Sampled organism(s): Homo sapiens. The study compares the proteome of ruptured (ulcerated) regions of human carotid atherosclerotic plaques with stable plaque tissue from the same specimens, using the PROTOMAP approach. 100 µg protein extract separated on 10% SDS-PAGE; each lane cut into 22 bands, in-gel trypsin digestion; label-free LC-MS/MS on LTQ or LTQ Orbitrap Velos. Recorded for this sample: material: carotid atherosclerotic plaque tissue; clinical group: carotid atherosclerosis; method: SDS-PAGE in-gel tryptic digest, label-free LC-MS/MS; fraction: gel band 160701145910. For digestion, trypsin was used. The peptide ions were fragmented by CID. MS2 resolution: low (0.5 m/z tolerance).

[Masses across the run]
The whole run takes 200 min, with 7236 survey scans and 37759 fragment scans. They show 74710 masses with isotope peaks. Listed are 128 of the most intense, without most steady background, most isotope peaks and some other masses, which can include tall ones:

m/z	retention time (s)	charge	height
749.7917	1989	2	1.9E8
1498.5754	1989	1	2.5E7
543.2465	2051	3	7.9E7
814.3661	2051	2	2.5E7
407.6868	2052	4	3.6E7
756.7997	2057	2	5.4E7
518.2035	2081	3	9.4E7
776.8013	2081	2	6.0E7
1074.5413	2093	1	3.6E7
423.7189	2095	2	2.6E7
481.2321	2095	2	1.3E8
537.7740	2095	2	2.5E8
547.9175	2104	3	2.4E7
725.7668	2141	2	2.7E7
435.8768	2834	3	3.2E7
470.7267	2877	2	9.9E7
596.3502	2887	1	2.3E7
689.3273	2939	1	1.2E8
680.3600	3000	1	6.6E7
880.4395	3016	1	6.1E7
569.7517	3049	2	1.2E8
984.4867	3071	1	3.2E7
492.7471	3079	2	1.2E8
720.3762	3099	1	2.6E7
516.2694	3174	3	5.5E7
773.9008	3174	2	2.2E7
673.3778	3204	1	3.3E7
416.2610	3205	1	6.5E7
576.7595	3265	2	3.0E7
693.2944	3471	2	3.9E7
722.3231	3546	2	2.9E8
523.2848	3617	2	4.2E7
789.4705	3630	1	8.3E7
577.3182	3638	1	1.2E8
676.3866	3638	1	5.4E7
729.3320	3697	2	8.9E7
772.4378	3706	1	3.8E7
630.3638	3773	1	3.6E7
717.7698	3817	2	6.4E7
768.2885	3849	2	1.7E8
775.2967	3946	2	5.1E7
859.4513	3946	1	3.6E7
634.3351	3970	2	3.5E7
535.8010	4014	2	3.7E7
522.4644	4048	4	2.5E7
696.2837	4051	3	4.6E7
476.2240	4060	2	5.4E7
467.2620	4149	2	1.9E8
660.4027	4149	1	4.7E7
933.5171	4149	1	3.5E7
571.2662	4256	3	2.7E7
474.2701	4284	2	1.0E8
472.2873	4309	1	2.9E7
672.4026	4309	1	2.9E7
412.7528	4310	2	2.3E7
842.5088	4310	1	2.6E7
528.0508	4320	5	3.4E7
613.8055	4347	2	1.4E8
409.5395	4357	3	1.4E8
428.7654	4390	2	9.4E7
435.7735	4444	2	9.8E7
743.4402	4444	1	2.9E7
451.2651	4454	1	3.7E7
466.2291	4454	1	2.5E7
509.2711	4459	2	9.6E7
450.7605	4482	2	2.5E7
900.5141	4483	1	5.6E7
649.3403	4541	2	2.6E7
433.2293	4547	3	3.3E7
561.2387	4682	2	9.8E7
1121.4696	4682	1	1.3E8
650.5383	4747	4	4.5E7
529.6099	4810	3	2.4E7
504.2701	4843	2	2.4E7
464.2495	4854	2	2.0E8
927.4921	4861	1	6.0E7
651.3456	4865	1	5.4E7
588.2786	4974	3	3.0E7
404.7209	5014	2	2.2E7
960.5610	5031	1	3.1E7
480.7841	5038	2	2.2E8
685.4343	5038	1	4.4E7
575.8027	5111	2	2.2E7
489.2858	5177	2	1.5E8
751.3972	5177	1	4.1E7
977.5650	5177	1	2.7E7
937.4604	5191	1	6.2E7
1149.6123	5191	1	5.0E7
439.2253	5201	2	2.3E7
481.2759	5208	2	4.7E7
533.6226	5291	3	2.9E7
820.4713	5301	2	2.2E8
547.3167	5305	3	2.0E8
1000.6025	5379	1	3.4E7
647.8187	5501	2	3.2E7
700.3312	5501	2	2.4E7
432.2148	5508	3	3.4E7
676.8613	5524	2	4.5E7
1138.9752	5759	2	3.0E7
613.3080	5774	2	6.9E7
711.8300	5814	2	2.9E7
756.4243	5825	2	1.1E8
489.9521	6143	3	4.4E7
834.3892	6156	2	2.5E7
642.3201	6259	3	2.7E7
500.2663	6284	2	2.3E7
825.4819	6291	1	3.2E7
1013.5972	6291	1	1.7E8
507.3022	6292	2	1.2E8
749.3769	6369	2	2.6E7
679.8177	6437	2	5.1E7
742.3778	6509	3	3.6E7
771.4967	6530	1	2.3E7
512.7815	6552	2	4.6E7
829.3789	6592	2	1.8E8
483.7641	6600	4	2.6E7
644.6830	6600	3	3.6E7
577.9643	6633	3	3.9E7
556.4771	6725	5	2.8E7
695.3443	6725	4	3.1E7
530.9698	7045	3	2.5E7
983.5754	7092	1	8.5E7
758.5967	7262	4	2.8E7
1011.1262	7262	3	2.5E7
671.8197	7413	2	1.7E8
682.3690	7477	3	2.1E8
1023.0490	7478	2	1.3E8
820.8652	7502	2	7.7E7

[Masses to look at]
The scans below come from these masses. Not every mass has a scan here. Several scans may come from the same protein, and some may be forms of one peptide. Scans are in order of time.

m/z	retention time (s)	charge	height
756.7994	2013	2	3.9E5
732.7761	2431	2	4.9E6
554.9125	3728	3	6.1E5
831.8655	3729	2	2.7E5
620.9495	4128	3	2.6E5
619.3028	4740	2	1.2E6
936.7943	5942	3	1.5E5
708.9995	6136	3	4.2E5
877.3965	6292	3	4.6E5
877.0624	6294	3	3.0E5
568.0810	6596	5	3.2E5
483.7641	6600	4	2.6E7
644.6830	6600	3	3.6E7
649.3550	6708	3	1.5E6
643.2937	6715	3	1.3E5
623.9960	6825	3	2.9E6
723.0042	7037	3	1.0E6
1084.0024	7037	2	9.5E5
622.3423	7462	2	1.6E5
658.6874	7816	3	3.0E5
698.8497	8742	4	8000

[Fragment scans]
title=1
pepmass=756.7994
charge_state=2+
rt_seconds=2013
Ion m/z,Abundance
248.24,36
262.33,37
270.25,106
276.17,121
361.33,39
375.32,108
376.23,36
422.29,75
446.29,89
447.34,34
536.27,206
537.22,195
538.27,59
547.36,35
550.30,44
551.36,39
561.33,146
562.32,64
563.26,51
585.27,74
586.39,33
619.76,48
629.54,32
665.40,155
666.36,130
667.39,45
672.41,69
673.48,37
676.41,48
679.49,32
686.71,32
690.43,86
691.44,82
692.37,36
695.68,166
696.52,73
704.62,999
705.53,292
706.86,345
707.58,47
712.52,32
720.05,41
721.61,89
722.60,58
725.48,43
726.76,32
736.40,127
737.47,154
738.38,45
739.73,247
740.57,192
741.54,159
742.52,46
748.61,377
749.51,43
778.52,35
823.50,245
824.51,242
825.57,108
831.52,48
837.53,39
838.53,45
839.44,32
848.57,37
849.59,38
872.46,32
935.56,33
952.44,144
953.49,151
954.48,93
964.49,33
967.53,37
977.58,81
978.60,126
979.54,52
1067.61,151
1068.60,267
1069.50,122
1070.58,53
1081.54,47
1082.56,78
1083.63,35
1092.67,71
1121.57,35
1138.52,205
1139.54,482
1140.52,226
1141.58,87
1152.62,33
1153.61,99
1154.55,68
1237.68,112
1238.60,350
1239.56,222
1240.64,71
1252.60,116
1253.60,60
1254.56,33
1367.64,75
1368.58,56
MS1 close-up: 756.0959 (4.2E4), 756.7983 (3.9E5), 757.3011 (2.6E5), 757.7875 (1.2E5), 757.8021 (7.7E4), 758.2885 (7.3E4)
Sequence: TC[+71.0371]VADESAENC[+57.0215]DK, leaning, 75% / something else, doubtful, 25%
Source protein: Albumin (ALB, P02768), if the peptide is right
Fragment ions:
262.33  y2
422.29  y3
536.27  y4
665.40  y5
736.40  y6
823.50  y7
952.44  y8
1067.61  y9
1138.52  y10
1237.68  y11
276.17  b2
375.32  b3
446.29  b4
561.33  b5
690.43  b6
848.57  b8
977.58  b9
1121.57  y10-17
672.41  b6-18
248.24  a2
376.23  b3 M+1
447.34  b4 M+1
562.32  b5 M+1
673.48  b6-18 M+1

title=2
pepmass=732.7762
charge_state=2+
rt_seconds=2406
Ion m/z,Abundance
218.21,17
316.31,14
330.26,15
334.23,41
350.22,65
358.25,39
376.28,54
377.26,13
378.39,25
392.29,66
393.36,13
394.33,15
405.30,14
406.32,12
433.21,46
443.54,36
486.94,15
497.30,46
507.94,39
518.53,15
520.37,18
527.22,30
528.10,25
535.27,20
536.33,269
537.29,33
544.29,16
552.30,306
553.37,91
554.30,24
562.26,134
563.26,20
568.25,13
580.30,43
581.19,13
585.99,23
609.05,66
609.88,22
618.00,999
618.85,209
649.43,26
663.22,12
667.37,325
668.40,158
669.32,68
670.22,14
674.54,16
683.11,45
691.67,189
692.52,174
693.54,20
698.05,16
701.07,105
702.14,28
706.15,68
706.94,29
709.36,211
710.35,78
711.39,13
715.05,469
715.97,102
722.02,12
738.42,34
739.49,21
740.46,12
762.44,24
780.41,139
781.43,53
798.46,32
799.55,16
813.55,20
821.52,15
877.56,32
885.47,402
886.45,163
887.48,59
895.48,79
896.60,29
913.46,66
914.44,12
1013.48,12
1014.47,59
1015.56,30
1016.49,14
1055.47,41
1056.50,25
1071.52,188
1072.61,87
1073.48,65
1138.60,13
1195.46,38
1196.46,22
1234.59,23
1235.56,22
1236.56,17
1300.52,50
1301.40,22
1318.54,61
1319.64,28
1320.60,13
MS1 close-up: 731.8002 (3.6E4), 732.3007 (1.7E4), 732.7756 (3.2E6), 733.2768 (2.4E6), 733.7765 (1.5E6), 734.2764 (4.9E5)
Sequence: ETYGEM[+15.9949]ADC[+57.0215]C[+71.0371]AK, leaning, 75% / something else, doubtful, 25%
Source protein: Albumin (ALB, P02768), if the peptide is right
Fragment ions:
218.21  y2
392.29  y3
552.30  y4
667.37  y5
738.42  y6
885.47  y7
1014.47  y8
507.94  y8(2+)
1071.52  y9
536.33  y9(2+)
1234.59  y10
618.00  y10(2+)
580.30  b5
798.46  b7
913.46  b8
1073.48  b9
649.43  y5-18
376.28  b3-18
433.21  b4-18
562.26  b5-18
709.36  b6-18
780.41  b7-18
895.48  b8-18
1055.47  b9-18
1300.52  b11-18
377.26  b3-18 M+1
393.36  y3 M+1
553.37  y4 M+1
581.19  b5 M+1
710.35  b6-18 M+1
739.49  y6 M+1
781.43  b7-18 M+1
799.55  b7 M+1
886.45  y7 M+1
896.60  b8-18 M+1
914.44  b8 M+1
1015.56  y8 M+1
1056.50  b9-18 M+1
1072.61  y9 M+1
1235.56  y10 M+1
1301.40  b11-18 M+1

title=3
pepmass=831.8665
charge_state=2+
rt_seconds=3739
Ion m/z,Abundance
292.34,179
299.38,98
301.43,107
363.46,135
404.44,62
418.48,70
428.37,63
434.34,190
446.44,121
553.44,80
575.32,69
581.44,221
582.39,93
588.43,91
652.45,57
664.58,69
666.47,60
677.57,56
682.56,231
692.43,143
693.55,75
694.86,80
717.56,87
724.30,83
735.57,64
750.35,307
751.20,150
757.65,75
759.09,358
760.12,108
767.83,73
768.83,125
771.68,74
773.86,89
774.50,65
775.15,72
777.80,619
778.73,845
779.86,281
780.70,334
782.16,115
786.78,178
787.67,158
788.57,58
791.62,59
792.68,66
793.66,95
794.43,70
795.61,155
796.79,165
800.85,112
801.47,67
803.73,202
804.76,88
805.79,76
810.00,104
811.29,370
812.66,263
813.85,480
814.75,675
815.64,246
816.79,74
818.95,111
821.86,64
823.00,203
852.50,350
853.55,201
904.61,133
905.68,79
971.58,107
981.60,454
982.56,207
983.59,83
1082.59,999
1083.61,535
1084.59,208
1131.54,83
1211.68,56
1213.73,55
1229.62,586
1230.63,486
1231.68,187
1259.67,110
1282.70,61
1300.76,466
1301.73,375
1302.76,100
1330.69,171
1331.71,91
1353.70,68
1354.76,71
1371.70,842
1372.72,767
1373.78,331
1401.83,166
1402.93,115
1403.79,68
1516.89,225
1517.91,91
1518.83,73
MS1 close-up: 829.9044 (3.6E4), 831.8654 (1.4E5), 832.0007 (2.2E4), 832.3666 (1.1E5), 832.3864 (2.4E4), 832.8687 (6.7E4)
Sequence: YKAAFTEC[+57.0215]C[+57.0215]QAADK, confident, 99%
Source protein: Albumin (ALB, P02768)
Fragment ions:
404.44  y4
692.43  y6
852.50  y7
981.60  y8
1082.59  y9
1229.62  y10
1300.76  y11
1371.70  y12
750.35  y13(2+)
292.34  b2
363.46  b3
434.34  b4
581.44  b5
682.56  b6
971.58  b8
1131.54  b9
1259.67  b10
1330.69  b11
1401.83  b12
1516.89  b13
759.09  b13(2+)
1211.68  y10-18
1282.70  y11-18
1353.70  y12-18
1354.76  y12-17
677.57  y12-18(2+)
664.58  b6-18
553.44  a5
823.00  prec-18(2+)
582.39  b5 M+1
693.55  y6 M+1
853.55  y7 M+1
982.56  y8 M+1
1083.61  y9 M+1
1230.63  y10 M+1
1301.73  y11 M+1
1331.71  b11 M+1
1372.72  y12 M+1
1402.93  b12 M+1
1517.91  b13 M+1

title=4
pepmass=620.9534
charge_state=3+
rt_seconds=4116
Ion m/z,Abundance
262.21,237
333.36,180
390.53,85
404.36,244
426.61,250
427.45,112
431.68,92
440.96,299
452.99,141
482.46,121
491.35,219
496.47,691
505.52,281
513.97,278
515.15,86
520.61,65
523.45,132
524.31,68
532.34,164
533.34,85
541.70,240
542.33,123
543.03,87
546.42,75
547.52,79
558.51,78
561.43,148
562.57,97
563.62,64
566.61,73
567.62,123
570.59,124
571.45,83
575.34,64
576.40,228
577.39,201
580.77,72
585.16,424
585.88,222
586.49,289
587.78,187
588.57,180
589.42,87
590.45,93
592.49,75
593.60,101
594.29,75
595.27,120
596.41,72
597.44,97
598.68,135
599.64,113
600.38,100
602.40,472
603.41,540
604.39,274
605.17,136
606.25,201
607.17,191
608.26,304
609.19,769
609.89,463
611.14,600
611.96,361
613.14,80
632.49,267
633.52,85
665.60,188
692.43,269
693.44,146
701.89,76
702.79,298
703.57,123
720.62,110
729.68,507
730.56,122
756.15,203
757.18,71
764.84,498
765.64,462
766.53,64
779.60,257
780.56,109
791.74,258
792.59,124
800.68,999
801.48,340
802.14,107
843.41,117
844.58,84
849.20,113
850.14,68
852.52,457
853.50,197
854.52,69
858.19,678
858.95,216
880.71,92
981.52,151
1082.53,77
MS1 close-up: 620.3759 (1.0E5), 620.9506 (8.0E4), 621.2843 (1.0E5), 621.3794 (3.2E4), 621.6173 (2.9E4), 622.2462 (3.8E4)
Compared with scan 3, this peptide measures about 198.12 Da heavier. The peaks in common include that scan's y4, y6, y7, y8 and y9. Moved by the same mass, divided by the ion's charge: scan 3's b3 to 561.43 (b4 here), b4 to 632.49 (b5 here), b5 to 779.60 (b6 here), b6 to 880.71 (b7 here), b13(2+) to 858.19 (b14(2+) here).
Sequence: RYK[+42.0106]AAFTEC[+57.0215]C[+57.0215]QAADK, leaning, 65% / something else, doubtful, 35%
Source protein: Albumin (ALB, P02768), if the peptide is right
Fragment ions:
262.21  y2
333.36  y3
404.36  y4
532.34  y5
692.43  y6
852.52  y7
981.52  y8
491.35  y8(2+)
1082.53  y9
561.43  b4
632.49  b5
779.60  b6
880.71  b7
440.96  b7(2+)
505.52  b8(2+)
585.16  b9(2+)
665.60  b10(2+)
729.68  b11(2+)
764.84  b12(2+)
800.68  b13(2+)
858.19  b14(2+)
496.47  b8-18(2+)
633.52  b5 M+1
693.44  y6 M+1
780.56  b6 M+1
853.50  y7 M+1

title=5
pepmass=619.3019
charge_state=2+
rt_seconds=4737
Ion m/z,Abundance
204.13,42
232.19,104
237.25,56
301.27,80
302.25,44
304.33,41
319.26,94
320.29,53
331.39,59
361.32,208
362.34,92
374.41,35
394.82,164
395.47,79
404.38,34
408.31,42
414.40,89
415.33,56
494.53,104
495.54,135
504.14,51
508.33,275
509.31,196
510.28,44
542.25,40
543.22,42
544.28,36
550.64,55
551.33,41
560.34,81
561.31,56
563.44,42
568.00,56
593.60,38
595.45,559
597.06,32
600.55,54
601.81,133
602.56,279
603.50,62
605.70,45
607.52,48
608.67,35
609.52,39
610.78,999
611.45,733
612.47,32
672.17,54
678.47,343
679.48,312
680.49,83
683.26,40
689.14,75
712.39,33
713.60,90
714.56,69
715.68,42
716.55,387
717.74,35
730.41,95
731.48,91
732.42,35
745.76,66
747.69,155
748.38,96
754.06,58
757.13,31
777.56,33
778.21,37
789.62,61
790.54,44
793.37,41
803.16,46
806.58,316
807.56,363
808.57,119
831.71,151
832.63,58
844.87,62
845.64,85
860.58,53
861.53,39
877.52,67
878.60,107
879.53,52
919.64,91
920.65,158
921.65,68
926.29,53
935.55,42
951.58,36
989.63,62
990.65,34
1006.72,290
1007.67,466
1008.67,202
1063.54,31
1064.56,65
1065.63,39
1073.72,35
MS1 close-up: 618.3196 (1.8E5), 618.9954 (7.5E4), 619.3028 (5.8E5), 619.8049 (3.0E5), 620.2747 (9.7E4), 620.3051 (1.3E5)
Sequence: C[+57.0215]ASLQK[+42.0106]FGER, tentative, 45% / C[+57.0215]ASIQK[+42.0106]FGER, tentative, 45%
Leucine and isoleucine cannot be told apart here.
Source protein: Albumin (ALB, P02768)
Fragment ions (first sequence):
304.33  y2
361.32  y3
508.33  y4
678.47  y5
806.58  y6
919.64  y7
1006.72  y8
232.19  b2
319.26  b3
560.34  b5
730.41  b6
877.52  b7
1063.54  b9
394.82  y6-18(2+)
989.63  y8-17
301.27  b3-18
414.40  b4-18
542.25  b5-18
712.39  b6-18
860.58  b7-17
204.13  a2
610.78  prec-18(2+)
990.65  y8-17 M+1

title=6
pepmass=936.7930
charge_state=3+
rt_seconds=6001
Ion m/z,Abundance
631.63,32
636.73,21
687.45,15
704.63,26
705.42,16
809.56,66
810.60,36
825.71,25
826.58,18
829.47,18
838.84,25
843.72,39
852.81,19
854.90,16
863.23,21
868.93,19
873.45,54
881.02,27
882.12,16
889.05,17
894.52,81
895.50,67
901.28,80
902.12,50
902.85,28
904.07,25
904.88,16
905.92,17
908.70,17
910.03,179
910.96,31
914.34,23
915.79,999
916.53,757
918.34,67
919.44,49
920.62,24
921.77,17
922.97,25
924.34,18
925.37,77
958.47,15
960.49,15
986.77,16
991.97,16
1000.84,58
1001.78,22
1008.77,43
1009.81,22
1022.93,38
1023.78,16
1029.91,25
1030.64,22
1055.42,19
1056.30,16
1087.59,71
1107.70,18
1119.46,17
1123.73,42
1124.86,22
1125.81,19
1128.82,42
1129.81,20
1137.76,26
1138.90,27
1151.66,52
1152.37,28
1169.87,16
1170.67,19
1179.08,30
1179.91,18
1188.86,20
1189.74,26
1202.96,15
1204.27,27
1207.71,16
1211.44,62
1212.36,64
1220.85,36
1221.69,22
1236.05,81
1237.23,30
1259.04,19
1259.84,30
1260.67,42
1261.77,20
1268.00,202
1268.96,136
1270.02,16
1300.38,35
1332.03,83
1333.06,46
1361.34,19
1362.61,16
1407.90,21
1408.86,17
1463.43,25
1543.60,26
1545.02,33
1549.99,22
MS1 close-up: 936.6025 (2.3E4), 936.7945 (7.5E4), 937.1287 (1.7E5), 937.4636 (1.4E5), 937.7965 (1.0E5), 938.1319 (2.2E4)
Sequence: no peptide assigned

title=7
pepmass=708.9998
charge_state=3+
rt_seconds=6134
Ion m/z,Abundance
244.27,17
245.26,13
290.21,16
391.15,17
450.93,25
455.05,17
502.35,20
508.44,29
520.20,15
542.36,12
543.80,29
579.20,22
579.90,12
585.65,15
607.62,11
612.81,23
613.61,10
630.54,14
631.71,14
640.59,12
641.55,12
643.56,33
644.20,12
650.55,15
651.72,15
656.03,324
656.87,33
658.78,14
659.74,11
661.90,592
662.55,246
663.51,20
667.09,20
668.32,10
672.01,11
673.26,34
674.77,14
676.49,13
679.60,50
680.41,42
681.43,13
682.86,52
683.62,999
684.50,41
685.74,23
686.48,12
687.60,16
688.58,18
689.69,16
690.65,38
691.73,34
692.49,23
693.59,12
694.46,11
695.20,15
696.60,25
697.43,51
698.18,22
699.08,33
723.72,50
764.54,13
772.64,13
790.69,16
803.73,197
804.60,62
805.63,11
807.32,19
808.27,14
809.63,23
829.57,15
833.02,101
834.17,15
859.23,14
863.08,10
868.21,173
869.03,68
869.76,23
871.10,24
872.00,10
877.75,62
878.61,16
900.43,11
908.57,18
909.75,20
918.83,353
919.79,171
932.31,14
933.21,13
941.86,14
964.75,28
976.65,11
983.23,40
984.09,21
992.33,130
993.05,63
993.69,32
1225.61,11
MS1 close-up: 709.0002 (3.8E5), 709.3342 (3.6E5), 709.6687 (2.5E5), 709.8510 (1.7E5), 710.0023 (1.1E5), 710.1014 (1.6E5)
Sequence: AAFTEC[+57.0215]C[+57.0215]QAADKAAC[+57.0215]LLPK, confident, 99%
Source protein: Albumin (ALB, P02768)
Fragment ions:
450.93  y8(2+)
508.44  y9(2+)
543.80  y10(2+)
643.56  y12(2+)
803.73  y14(2+)
868.21  y15(2+)
918.83  y16(2+)
992.33  y17(2+)
661.90  y17(3+)
683.62  y6-18
656.03  y17-18(3+) or y17-17(3+)
684.50  y6-18 M+1

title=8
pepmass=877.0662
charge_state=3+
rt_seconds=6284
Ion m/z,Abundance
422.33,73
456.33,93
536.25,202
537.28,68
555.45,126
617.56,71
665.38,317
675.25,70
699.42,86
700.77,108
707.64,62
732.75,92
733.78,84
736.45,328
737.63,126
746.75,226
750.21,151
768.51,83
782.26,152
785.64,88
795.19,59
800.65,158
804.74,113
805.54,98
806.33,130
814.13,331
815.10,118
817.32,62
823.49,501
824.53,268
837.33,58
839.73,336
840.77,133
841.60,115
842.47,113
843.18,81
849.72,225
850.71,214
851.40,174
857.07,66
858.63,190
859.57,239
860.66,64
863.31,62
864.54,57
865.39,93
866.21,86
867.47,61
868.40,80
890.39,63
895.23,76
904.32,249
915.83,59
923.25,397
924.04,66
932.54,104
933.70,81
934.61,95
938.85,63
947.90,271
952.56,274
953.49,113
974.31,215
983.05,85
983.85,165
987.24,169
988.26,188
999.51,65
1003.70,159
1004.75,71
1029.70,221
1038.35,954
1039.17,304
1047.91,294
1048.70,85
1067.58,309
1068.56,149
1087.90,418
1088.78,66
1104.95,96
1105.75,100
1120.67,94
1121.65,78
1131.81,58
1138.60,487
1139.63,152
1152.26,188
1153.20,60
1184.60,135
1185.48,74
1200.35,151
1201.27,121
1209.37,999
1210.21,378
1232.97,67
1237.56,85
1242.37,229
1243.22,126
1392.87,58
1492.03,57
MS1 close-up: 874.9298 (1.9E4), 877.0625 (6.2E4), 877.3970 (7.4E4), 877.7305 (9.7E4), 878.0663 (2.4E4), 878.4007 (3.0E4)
Sequence: LVNEVTEFAKTC[+57.0215]VADESAENC[+57.0215]DK, confident, 99%
Source protein: Albumin (ALB, P02768)
Fragment ions:
422.33  y3
536.25  y4
665.38  y5
736.45  y6
823.49  y7
952.56  y8
1067.58  y9
1138.60  y10
1237.56  y11
699.42  y12(2+)
750.21  y13(2+)
814.13  y14(2+)
849.72  y15(2+)
923.25  y16(2+)
1038.35  y18(2+)
1087.90  y19(2+)
1152.26  y20(2+)
1209.37  y21(2+)
456.33  b4
555.45  b5
785.64  b7
932.54  b8
1003.70  b9
1131.81  b10
1392.87  b12
1492.03  b13
746.75  b13(2+)
782.26  b14(2+)
839.73  b15(2+)
904.32  b16(2+)
947.90  b17(2+)
983.05  b18(2+)
1047.91  b19(2+)
1104.95  b20(2+)
1184.60  b21(2+)
1242.37  b22(2+)
895.23  b16-18(2+)
768.51  b7-17 or y20(3+)
537.28  y4 M+1
737.63  y6 M+1
824.53  y7 M+1
953.49  y8 M+1
1004.75  b9 M+1
1068.56  y9 M+1
1139.63  y10 M+1

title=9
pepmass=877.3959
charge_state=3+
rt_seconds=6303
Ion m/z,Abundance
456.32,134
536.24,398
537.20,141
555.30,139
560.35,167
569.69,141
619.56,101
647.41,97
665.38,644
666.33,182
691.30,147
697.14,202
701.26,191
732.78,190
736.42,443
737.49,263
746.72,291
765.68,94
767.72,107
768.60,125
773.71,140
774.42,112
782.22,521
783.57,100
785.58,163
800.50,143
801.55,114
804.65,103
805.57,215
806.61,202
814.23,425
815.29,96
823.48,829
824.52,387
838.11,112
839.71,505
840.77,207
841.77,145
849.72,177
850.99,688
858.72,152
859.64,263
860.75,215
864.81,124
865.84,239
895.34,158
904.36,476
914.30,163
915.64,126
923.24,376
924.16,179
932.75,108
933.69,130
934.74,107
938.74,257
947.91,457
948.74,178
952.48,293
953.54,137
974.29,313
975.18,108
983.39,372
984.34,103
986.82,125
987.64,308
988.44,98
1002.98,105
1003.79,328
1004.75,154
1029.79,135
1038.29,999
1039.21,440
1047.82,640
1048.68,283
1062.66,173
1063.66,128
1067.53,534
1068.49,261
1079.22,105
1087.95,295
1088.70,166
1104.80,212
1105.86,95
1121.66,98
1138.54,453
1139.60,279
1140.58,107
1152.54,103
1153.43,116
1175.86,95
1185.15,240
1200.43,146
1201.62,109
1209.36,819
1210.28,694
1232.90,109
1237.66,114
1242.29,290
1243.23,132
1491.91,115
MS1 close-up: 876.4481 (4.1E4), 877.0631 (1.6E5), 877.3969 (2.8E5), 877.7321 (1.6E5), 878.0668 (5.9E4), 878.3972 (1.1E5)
Sequence: no peptide assigned

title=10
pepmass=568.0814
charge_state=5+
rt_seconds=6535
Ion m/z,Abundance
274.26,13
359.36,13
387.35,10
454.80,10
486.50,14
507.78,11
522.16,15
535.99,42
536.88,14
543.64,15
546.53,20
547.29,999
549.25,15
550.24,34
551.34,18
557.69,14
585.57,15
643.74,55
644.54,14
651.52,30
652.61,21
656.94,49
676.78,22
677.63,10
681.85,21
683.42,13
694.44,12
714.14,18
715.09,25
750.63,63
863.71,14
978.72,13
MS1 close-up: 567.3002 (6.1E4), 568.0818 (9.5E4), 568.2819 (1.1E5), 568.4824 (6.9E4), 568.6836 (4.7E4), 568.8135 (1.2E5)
Sequence: no peptide assigned

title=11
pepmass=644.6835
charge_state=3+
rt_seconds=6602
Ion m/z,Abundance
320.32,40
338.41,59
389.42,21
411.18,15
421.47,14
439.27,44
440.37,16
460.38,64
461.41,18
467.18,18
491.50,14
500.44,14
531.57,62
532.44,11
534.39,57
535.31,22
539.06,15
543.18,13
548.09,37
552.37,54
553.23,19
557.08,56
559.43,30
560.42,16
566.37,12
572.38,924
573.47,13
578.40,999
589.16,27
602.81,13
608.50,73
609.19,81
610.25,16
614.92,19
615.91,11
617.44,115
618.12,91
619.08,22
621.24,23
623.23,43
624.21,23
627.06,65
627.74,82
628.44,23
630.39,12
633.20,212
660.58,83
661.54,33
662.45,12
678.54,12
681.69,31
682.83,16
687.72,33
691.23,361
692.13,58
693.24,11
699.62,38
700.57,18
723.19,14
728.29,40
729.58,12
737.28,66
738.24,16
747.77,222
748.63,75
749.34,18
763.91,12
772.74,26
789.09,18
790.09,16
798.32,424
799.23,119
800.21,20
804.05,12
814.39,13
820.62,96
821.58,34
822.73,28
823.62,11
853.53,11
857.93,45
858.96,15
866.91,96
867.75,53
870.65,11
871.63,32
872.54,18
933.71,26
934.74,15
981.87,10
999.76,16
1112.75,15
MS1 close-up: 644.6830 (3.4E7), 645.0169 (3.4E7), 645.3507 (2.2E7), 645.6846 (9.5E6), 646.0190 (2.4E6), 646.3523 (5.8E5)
Sequence: SLHTLFGDKLC[+57.0215]TVATLR, confident, 99%
Source protein: Albumin (ALB, P02768)
Fragment ions:
389.42  y3
460.38  y4
559.43  y5
660.58  y6
820.62  y7
933.71  y8
531.57  y9(2+)
589.16  y10(2+)
617.44  y11(2+)
691.23  y12(2+)
747.77  y13(2+)
798.32  y14(2+)
866.91  y15(2+)
578.40  y15(3+)
338.41  b3
439.27  b4
552.37  b5
699.62  b6
871.63  b8
557.08  b10(2+)
687.72  b12(2+)
737.28  b13(2+)
772.74  b14(2+)
572.38  y15-18(3+)
320.32  b3-18
534.39  b5-18
440.37  b4 M+1
461.41  y4 M+1
535.31  b5-18 M+1
553.23  b5 M+1
661.54  y6 M+1
700.57  b6 M+1
821.58  y7 M+1
872.54  b8 M+1
934.74  y8 M+1

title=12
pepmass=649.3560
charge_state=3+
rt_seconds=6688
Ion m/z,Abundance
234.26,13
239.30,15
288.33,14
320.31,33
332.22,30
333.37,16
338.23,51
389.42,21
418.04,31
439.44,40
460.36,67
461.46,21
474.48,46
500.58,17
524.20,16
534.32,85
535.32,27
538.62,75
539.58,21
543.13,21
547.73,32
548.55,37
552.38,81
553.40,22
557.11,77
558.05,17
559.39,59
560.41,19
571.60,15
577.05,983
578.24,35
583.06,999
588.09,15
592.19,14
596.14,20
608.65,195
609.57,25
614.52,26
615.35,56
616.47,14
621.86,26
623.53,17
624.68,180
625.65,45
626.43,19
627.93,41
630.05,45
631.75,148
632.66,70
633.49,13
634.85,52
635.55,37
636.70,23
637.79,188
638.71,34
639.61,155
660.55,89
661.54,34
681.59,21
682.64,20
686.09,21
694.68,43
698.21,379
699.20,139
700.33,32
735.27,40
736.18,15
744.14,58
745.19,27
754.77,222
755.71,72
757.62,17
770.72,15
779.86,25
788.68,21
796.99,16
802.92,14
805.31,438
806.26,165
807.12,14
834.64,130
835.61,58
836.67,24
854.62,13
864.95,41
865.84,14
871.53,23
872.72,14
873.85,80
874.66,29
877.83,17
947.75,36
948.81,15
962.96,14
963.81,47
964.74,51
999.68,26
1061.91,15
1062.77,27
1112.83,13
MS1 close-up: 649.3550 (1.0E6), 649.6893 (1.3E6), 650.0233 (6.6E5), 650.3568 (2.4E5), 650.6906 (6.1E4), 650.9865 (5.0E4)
Compared with scan 11, this peptide measures about 14.02 Da heavier. The peaks in common include scan 11's b3, b4, b5, b8, y3, y4, y5 and y6. Shifted by that mass, divided by the ion's charge: that scan's b13(2+) to 744.14, y7 to 834.64, y9(2+) to 538.62, y10(2+) to 596.14, y11(2+) to 624.68.
Sequence: SLHTLFGDKLC[+71.0371]TVATLR, leaning, 75% / something else, doubtful, 25%
Source protein: Albumin (ALB, P02768), if the peptide is right
Fragment ions:
389.42  y3
460.36  y4
559.39  y5
660.55  y6
834.64  y7
474.48  y8(2+)
538.62  y9(2+)
596.14  y10(2+)
624.68  y11(2+)
698.21  y12(2+)
754.77  y13(2+)
805.31  y14(2+)
873.85  y15(2+)
583.06  y15(3+)
338.23  b3
439.44  b4
552.38  b5
871.53  b8
999.68  b9
744.14  b13(2+)
534.32  b5-18
461.46  y4 M+1
535.32  b5-18 M+1
553.40  b5 M+1
560.41  y5 M+1
661.54  y6 M+1
835.61  y7 M+1
872.72  b8 M+1

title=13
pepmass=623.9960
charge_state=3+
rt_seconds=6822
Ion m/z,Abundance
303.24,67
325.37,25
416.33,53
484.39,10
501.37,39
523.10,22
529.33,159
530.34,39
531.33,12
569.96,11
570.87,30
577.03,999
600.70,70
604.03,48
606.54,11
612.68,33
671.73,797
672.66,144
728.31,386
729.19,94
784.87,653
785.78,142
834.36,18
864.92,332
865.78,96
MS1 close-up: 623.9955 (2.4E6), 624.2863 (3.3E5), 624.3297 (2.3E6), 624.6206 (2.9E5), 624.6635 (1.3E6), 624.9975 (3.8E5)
Sequence: AAC[+57.0215]LLPK[+42.0106]LDELRDEGK, doubtful, 35% / something else, leaning, 65%
Source protein: Albumin (ALB, P02768), if the peptide is right
Fragment ions:
671.73  y11(2+)
728.31  y12(2+)
784.87  y13(2+)
864.92  y14(2+)
577.03  y14(3+)
600.70  y15(3+)
303.24  b3
416.33  b4
529.33  b5
501.37  a5
530.34  b5 M+1

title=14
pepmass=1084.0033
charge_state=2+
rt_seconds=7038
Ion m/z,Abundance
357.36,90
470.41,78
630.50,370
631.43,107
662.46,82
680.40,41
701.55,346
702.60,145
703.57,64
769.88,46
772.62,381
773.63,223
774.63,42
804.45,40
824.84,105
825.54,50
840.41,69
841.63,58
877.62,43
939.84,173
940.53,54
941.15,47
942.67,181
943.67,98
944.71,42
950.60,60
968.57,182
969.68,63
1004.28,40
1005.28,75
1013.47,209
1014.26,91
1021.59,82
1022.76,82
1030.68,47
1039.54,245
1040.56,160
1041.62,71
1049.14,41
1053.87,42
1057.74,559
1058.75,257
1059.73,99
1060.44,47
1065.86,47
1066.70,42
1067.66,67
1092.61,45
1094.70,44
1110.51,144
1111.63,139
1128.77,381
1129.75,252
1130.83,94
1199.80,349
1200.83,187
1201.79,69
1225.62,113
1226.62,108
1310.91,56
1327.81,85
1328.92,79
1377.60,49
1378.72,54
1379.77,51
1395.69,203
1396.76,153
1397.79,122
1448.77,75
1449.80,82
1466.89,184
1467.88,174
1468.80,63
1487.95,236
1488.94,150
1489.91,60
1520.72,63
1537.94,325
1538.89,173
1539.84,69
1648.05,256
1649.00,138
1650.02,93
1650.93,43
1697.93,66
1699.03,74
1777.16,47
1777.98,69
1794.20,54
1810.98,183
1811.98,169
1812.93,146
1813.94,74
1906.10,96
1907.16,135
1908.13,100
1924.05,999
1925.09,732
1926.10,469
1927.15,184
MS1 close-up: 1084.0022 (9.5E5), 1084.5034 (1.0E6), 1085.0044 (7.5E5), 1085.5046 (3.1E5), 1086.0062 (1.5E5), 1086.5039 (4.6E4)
Sequence: AAFTEC[+57.0215]C[+57.0215]QAADK[+42.0106]AAC[+57.0215]LLPK, fairly confident, 90%
Source protein: Albumin (ALB, P02768)
Fragment ions:
357.36  y3
470.41  y4
630.50  y5
701.55  y6
772.62  y7
942.67  y8
1057.74  y9
1128.77  y10
1199.80  y11
1327.81  y12
1487.95  y13
1648.05  y14
824.84  y14(2+)
939.84  y16(2+)
680.40  b6
840.41  b7
968.57  b8
1039.54  b9
1110.51  b10
1225.62  b11
1395.69  b12
1466.89  b13
1537.94  b14
1697.93  b15
1810.98  b16
1924.05  b17
1310.91  y12-17
662.46  b6-18
950.60  b8-18
1021.59  b9-18
1092.61  b10-18
1378.72  b12-17
1448.77  b13-18
1449.80  b13-17
1520.72  b14-17
940.53  a8
631.43  y5 M+1
702.60  y6 M+1
773.63  y7 M+1
943.67  y8 M+1
969.68  b8 M+1
1040.56  b9 M+1
1058.75  y9 M+1
1129.75  y10 M+1
1200.83  y11 M+1
1226.62  b11 M+1
1328.92  y12 M+1
1379.77  b12-17 M+1
1396.76  b12 M+1
1467.88  b13 M+1
1488.94  y13 M+1
1538.89  b14 M+1
1649.00  y14 M+1
1699.03  b15 M+1
1811.98  b16 M+1
1925.09  b17 M+1

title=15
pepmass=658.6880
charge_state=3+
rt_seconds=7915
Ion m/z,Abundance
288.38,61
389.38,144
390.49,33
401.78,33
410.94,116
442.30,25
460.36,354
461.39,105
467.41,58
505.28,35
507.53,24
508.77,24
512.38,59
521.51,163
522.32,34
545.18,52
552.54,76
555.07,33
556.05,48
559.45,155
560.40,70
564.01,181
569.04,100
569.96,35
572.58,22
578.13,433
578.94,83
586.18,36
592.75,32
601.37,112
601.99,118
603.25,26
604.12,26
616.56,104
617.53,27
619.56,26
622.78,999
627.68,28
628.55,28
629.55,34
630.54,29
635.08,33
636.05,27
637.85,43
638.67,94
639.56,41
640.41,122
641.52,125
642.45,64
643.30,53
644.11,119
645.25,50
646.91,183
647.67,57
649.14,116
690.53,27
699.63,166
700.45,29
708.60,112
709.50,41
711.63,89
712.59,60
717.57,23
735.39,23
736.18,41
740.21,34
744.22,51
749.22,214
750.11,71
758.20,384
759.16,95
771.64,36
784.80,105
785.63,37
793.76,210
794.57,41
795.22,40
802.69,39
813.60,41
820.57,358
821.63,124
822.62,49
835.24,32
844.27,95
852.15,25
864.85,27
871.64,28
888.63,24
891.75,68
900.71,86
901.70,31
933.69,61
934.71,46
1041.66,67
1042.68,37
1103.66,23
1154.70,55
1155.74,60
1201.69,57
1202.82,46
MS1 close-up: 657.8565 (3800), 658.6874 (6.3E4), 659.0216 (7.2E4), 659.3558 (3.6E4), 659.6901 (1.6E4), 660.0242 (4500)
Compared with scan 11, this peptide measures about 42.01 Da heavier. Recurring here: scan 11's y3, y4, y5, y7 and y8. Moved by the same mass, divided by the ion's charge: that scan's b10(2+) to 578.13, b12(2+) to 708.60, b13(2+) to 758.20, b14(2+) to 793.76, y11(2+) to 638.67.
Sequence: SLHTLFGDK[+42.0106]LC[+57.0215]TVATLR, fairly confident, 90%
Source protein: Albumin (ALB, P02768)
Fragment ions:
288.38  y2
389.38  y3
460.36  y4
559.45  y5
820.57  y7
410.94  y7(2+)
933.69  y8
467.41  y8(2+)
1103.66  y9
638.67  y11(2+)
1041.66  b9
521.51  b9(2+)
1154.70  b10
578.13  b10(2+)
708.60  b12(2+)
758.20  b13(2+)
793.76  b14(2+)
844.27  b15(2+)
900.71  b16(2+)
569.04  b10-18(2+)
649.14  b11-18(2+)
749.22  b13-18(2+)
699.63  b12-18(2+) or b6
390.49  y3 M+1
461.39  y4 M+1
560.40  y5 M+1
821.63  y7 M+1
934.71  y8 M+1
1042.68  b9 M+1

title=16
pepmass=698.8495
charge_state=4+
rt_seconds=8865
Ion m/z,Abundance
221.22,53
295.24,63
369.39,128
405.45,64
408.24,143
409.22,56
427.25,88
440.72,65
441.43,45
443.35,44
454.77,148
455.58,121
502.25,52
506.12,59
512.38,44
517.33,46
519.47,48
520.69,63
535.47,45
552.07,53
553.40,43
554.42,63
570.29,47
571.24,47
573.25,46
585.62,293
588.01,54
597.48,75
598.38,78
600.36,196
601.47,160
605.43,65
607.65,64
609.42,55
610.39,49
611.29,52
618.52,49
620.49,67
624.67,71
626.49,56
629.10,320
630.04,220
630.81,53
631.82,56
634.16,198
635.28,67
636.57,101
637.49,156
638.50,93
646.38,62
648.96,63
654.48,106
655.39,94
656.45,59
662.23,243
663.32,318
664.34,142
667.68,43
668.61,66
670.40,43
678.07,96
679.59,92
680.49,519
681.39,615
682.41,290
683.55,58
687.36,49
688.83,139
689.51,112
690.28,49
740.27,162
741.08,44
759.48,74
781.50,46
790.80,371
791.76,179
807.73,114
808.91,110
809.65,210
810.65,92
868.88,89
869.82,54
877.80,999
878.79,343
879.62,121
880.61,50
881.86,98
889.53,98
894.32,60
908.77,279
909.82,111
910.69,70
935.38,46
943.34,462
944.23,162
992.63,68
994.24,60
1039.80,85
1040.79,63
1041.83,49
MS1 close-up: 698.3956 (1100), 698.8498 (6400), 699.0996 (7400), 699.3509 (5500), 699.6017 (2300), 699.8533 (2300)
Sequence: unknown

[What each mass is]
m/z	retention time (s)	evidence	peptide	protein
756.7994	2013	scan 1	TC[+71.0371]VADESAENC[+57.0215]DK (uncertain)	ALB, if the peptide is right
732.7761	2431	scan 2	ETYGEM[+15.9949]ADC[+57.0215]C[+71.0371]AK (uncertain)	ALB, if the peptide is right
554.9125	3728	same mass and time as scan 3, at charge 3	YKAAFTEC[+57.0215]C[+57.0215]QAADK	ALB
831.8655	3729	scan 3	YKAAFTEC[+57.0215]C[+57.0215]QAADK	ALB
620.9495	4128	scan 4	RYK[+42.0106]AAFTEC[+57.0215]C[+57.0215]QAADK (uncertain)	ALB, if the peptide is right
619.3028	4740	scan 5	C[+57.0215]ASLQK[+42.0106]FGER (I or L uncertain)	ALB
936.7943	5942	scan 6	unlabelled	-
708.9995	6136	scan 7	AAFTEC[+57.0215]C[+57.0215]QAADKAAC[+57.0215]LLPK	ALB
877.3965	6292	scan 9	unlabelled	-
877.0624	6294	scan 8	LVNEVTEFAKTC[+57.0215]VADESAENC[+57.0215]DK	ALB
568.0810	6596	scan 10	unlabelled	-
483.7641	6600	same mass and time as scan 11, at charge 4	SLHTLFGDKLC[+57.0215]TVATLR	ALB
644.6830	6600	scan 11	SLHTLFGDKLC[+57.0215]TVATLR	ALB
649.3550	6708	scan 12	SLHTLFGDKLC[+71.0371]TVATLR (uncertain)	ALB, if the peptide is right
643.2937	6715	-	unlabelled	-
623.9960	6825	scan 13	AAC[+57.0215]LLPK[+42.0106]LDELRDEGK (only a guess)	ALB, if the peptide is right
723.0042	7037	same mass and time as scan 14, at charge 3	AAFTEC[+57.0215]C[+57.0215]QAADK[+42.0106]AAC[+57.0215]LLPK	ALB
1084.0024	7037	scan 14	AAFTEC[+57.0215]C[+57.0215]QAADK[+42.0106]AAC[+57.0215]LLPK	ALB
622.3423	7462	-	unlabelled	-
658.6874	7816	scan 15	SLHTLFGDK[+42.0106]LC[+57.0215]TVATLR	ALB
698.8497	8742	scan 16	unlabelled	-

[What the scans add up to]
- Scans 3, 5, 7, 8, 11, 14 and 15: 5 peptides of Albumin (ALB, P02768). These scans cover residues 66-105, 185-205 and 224-233 of its 609 residues. Scans 1, 2, 4, 12 and 13 may belong here too.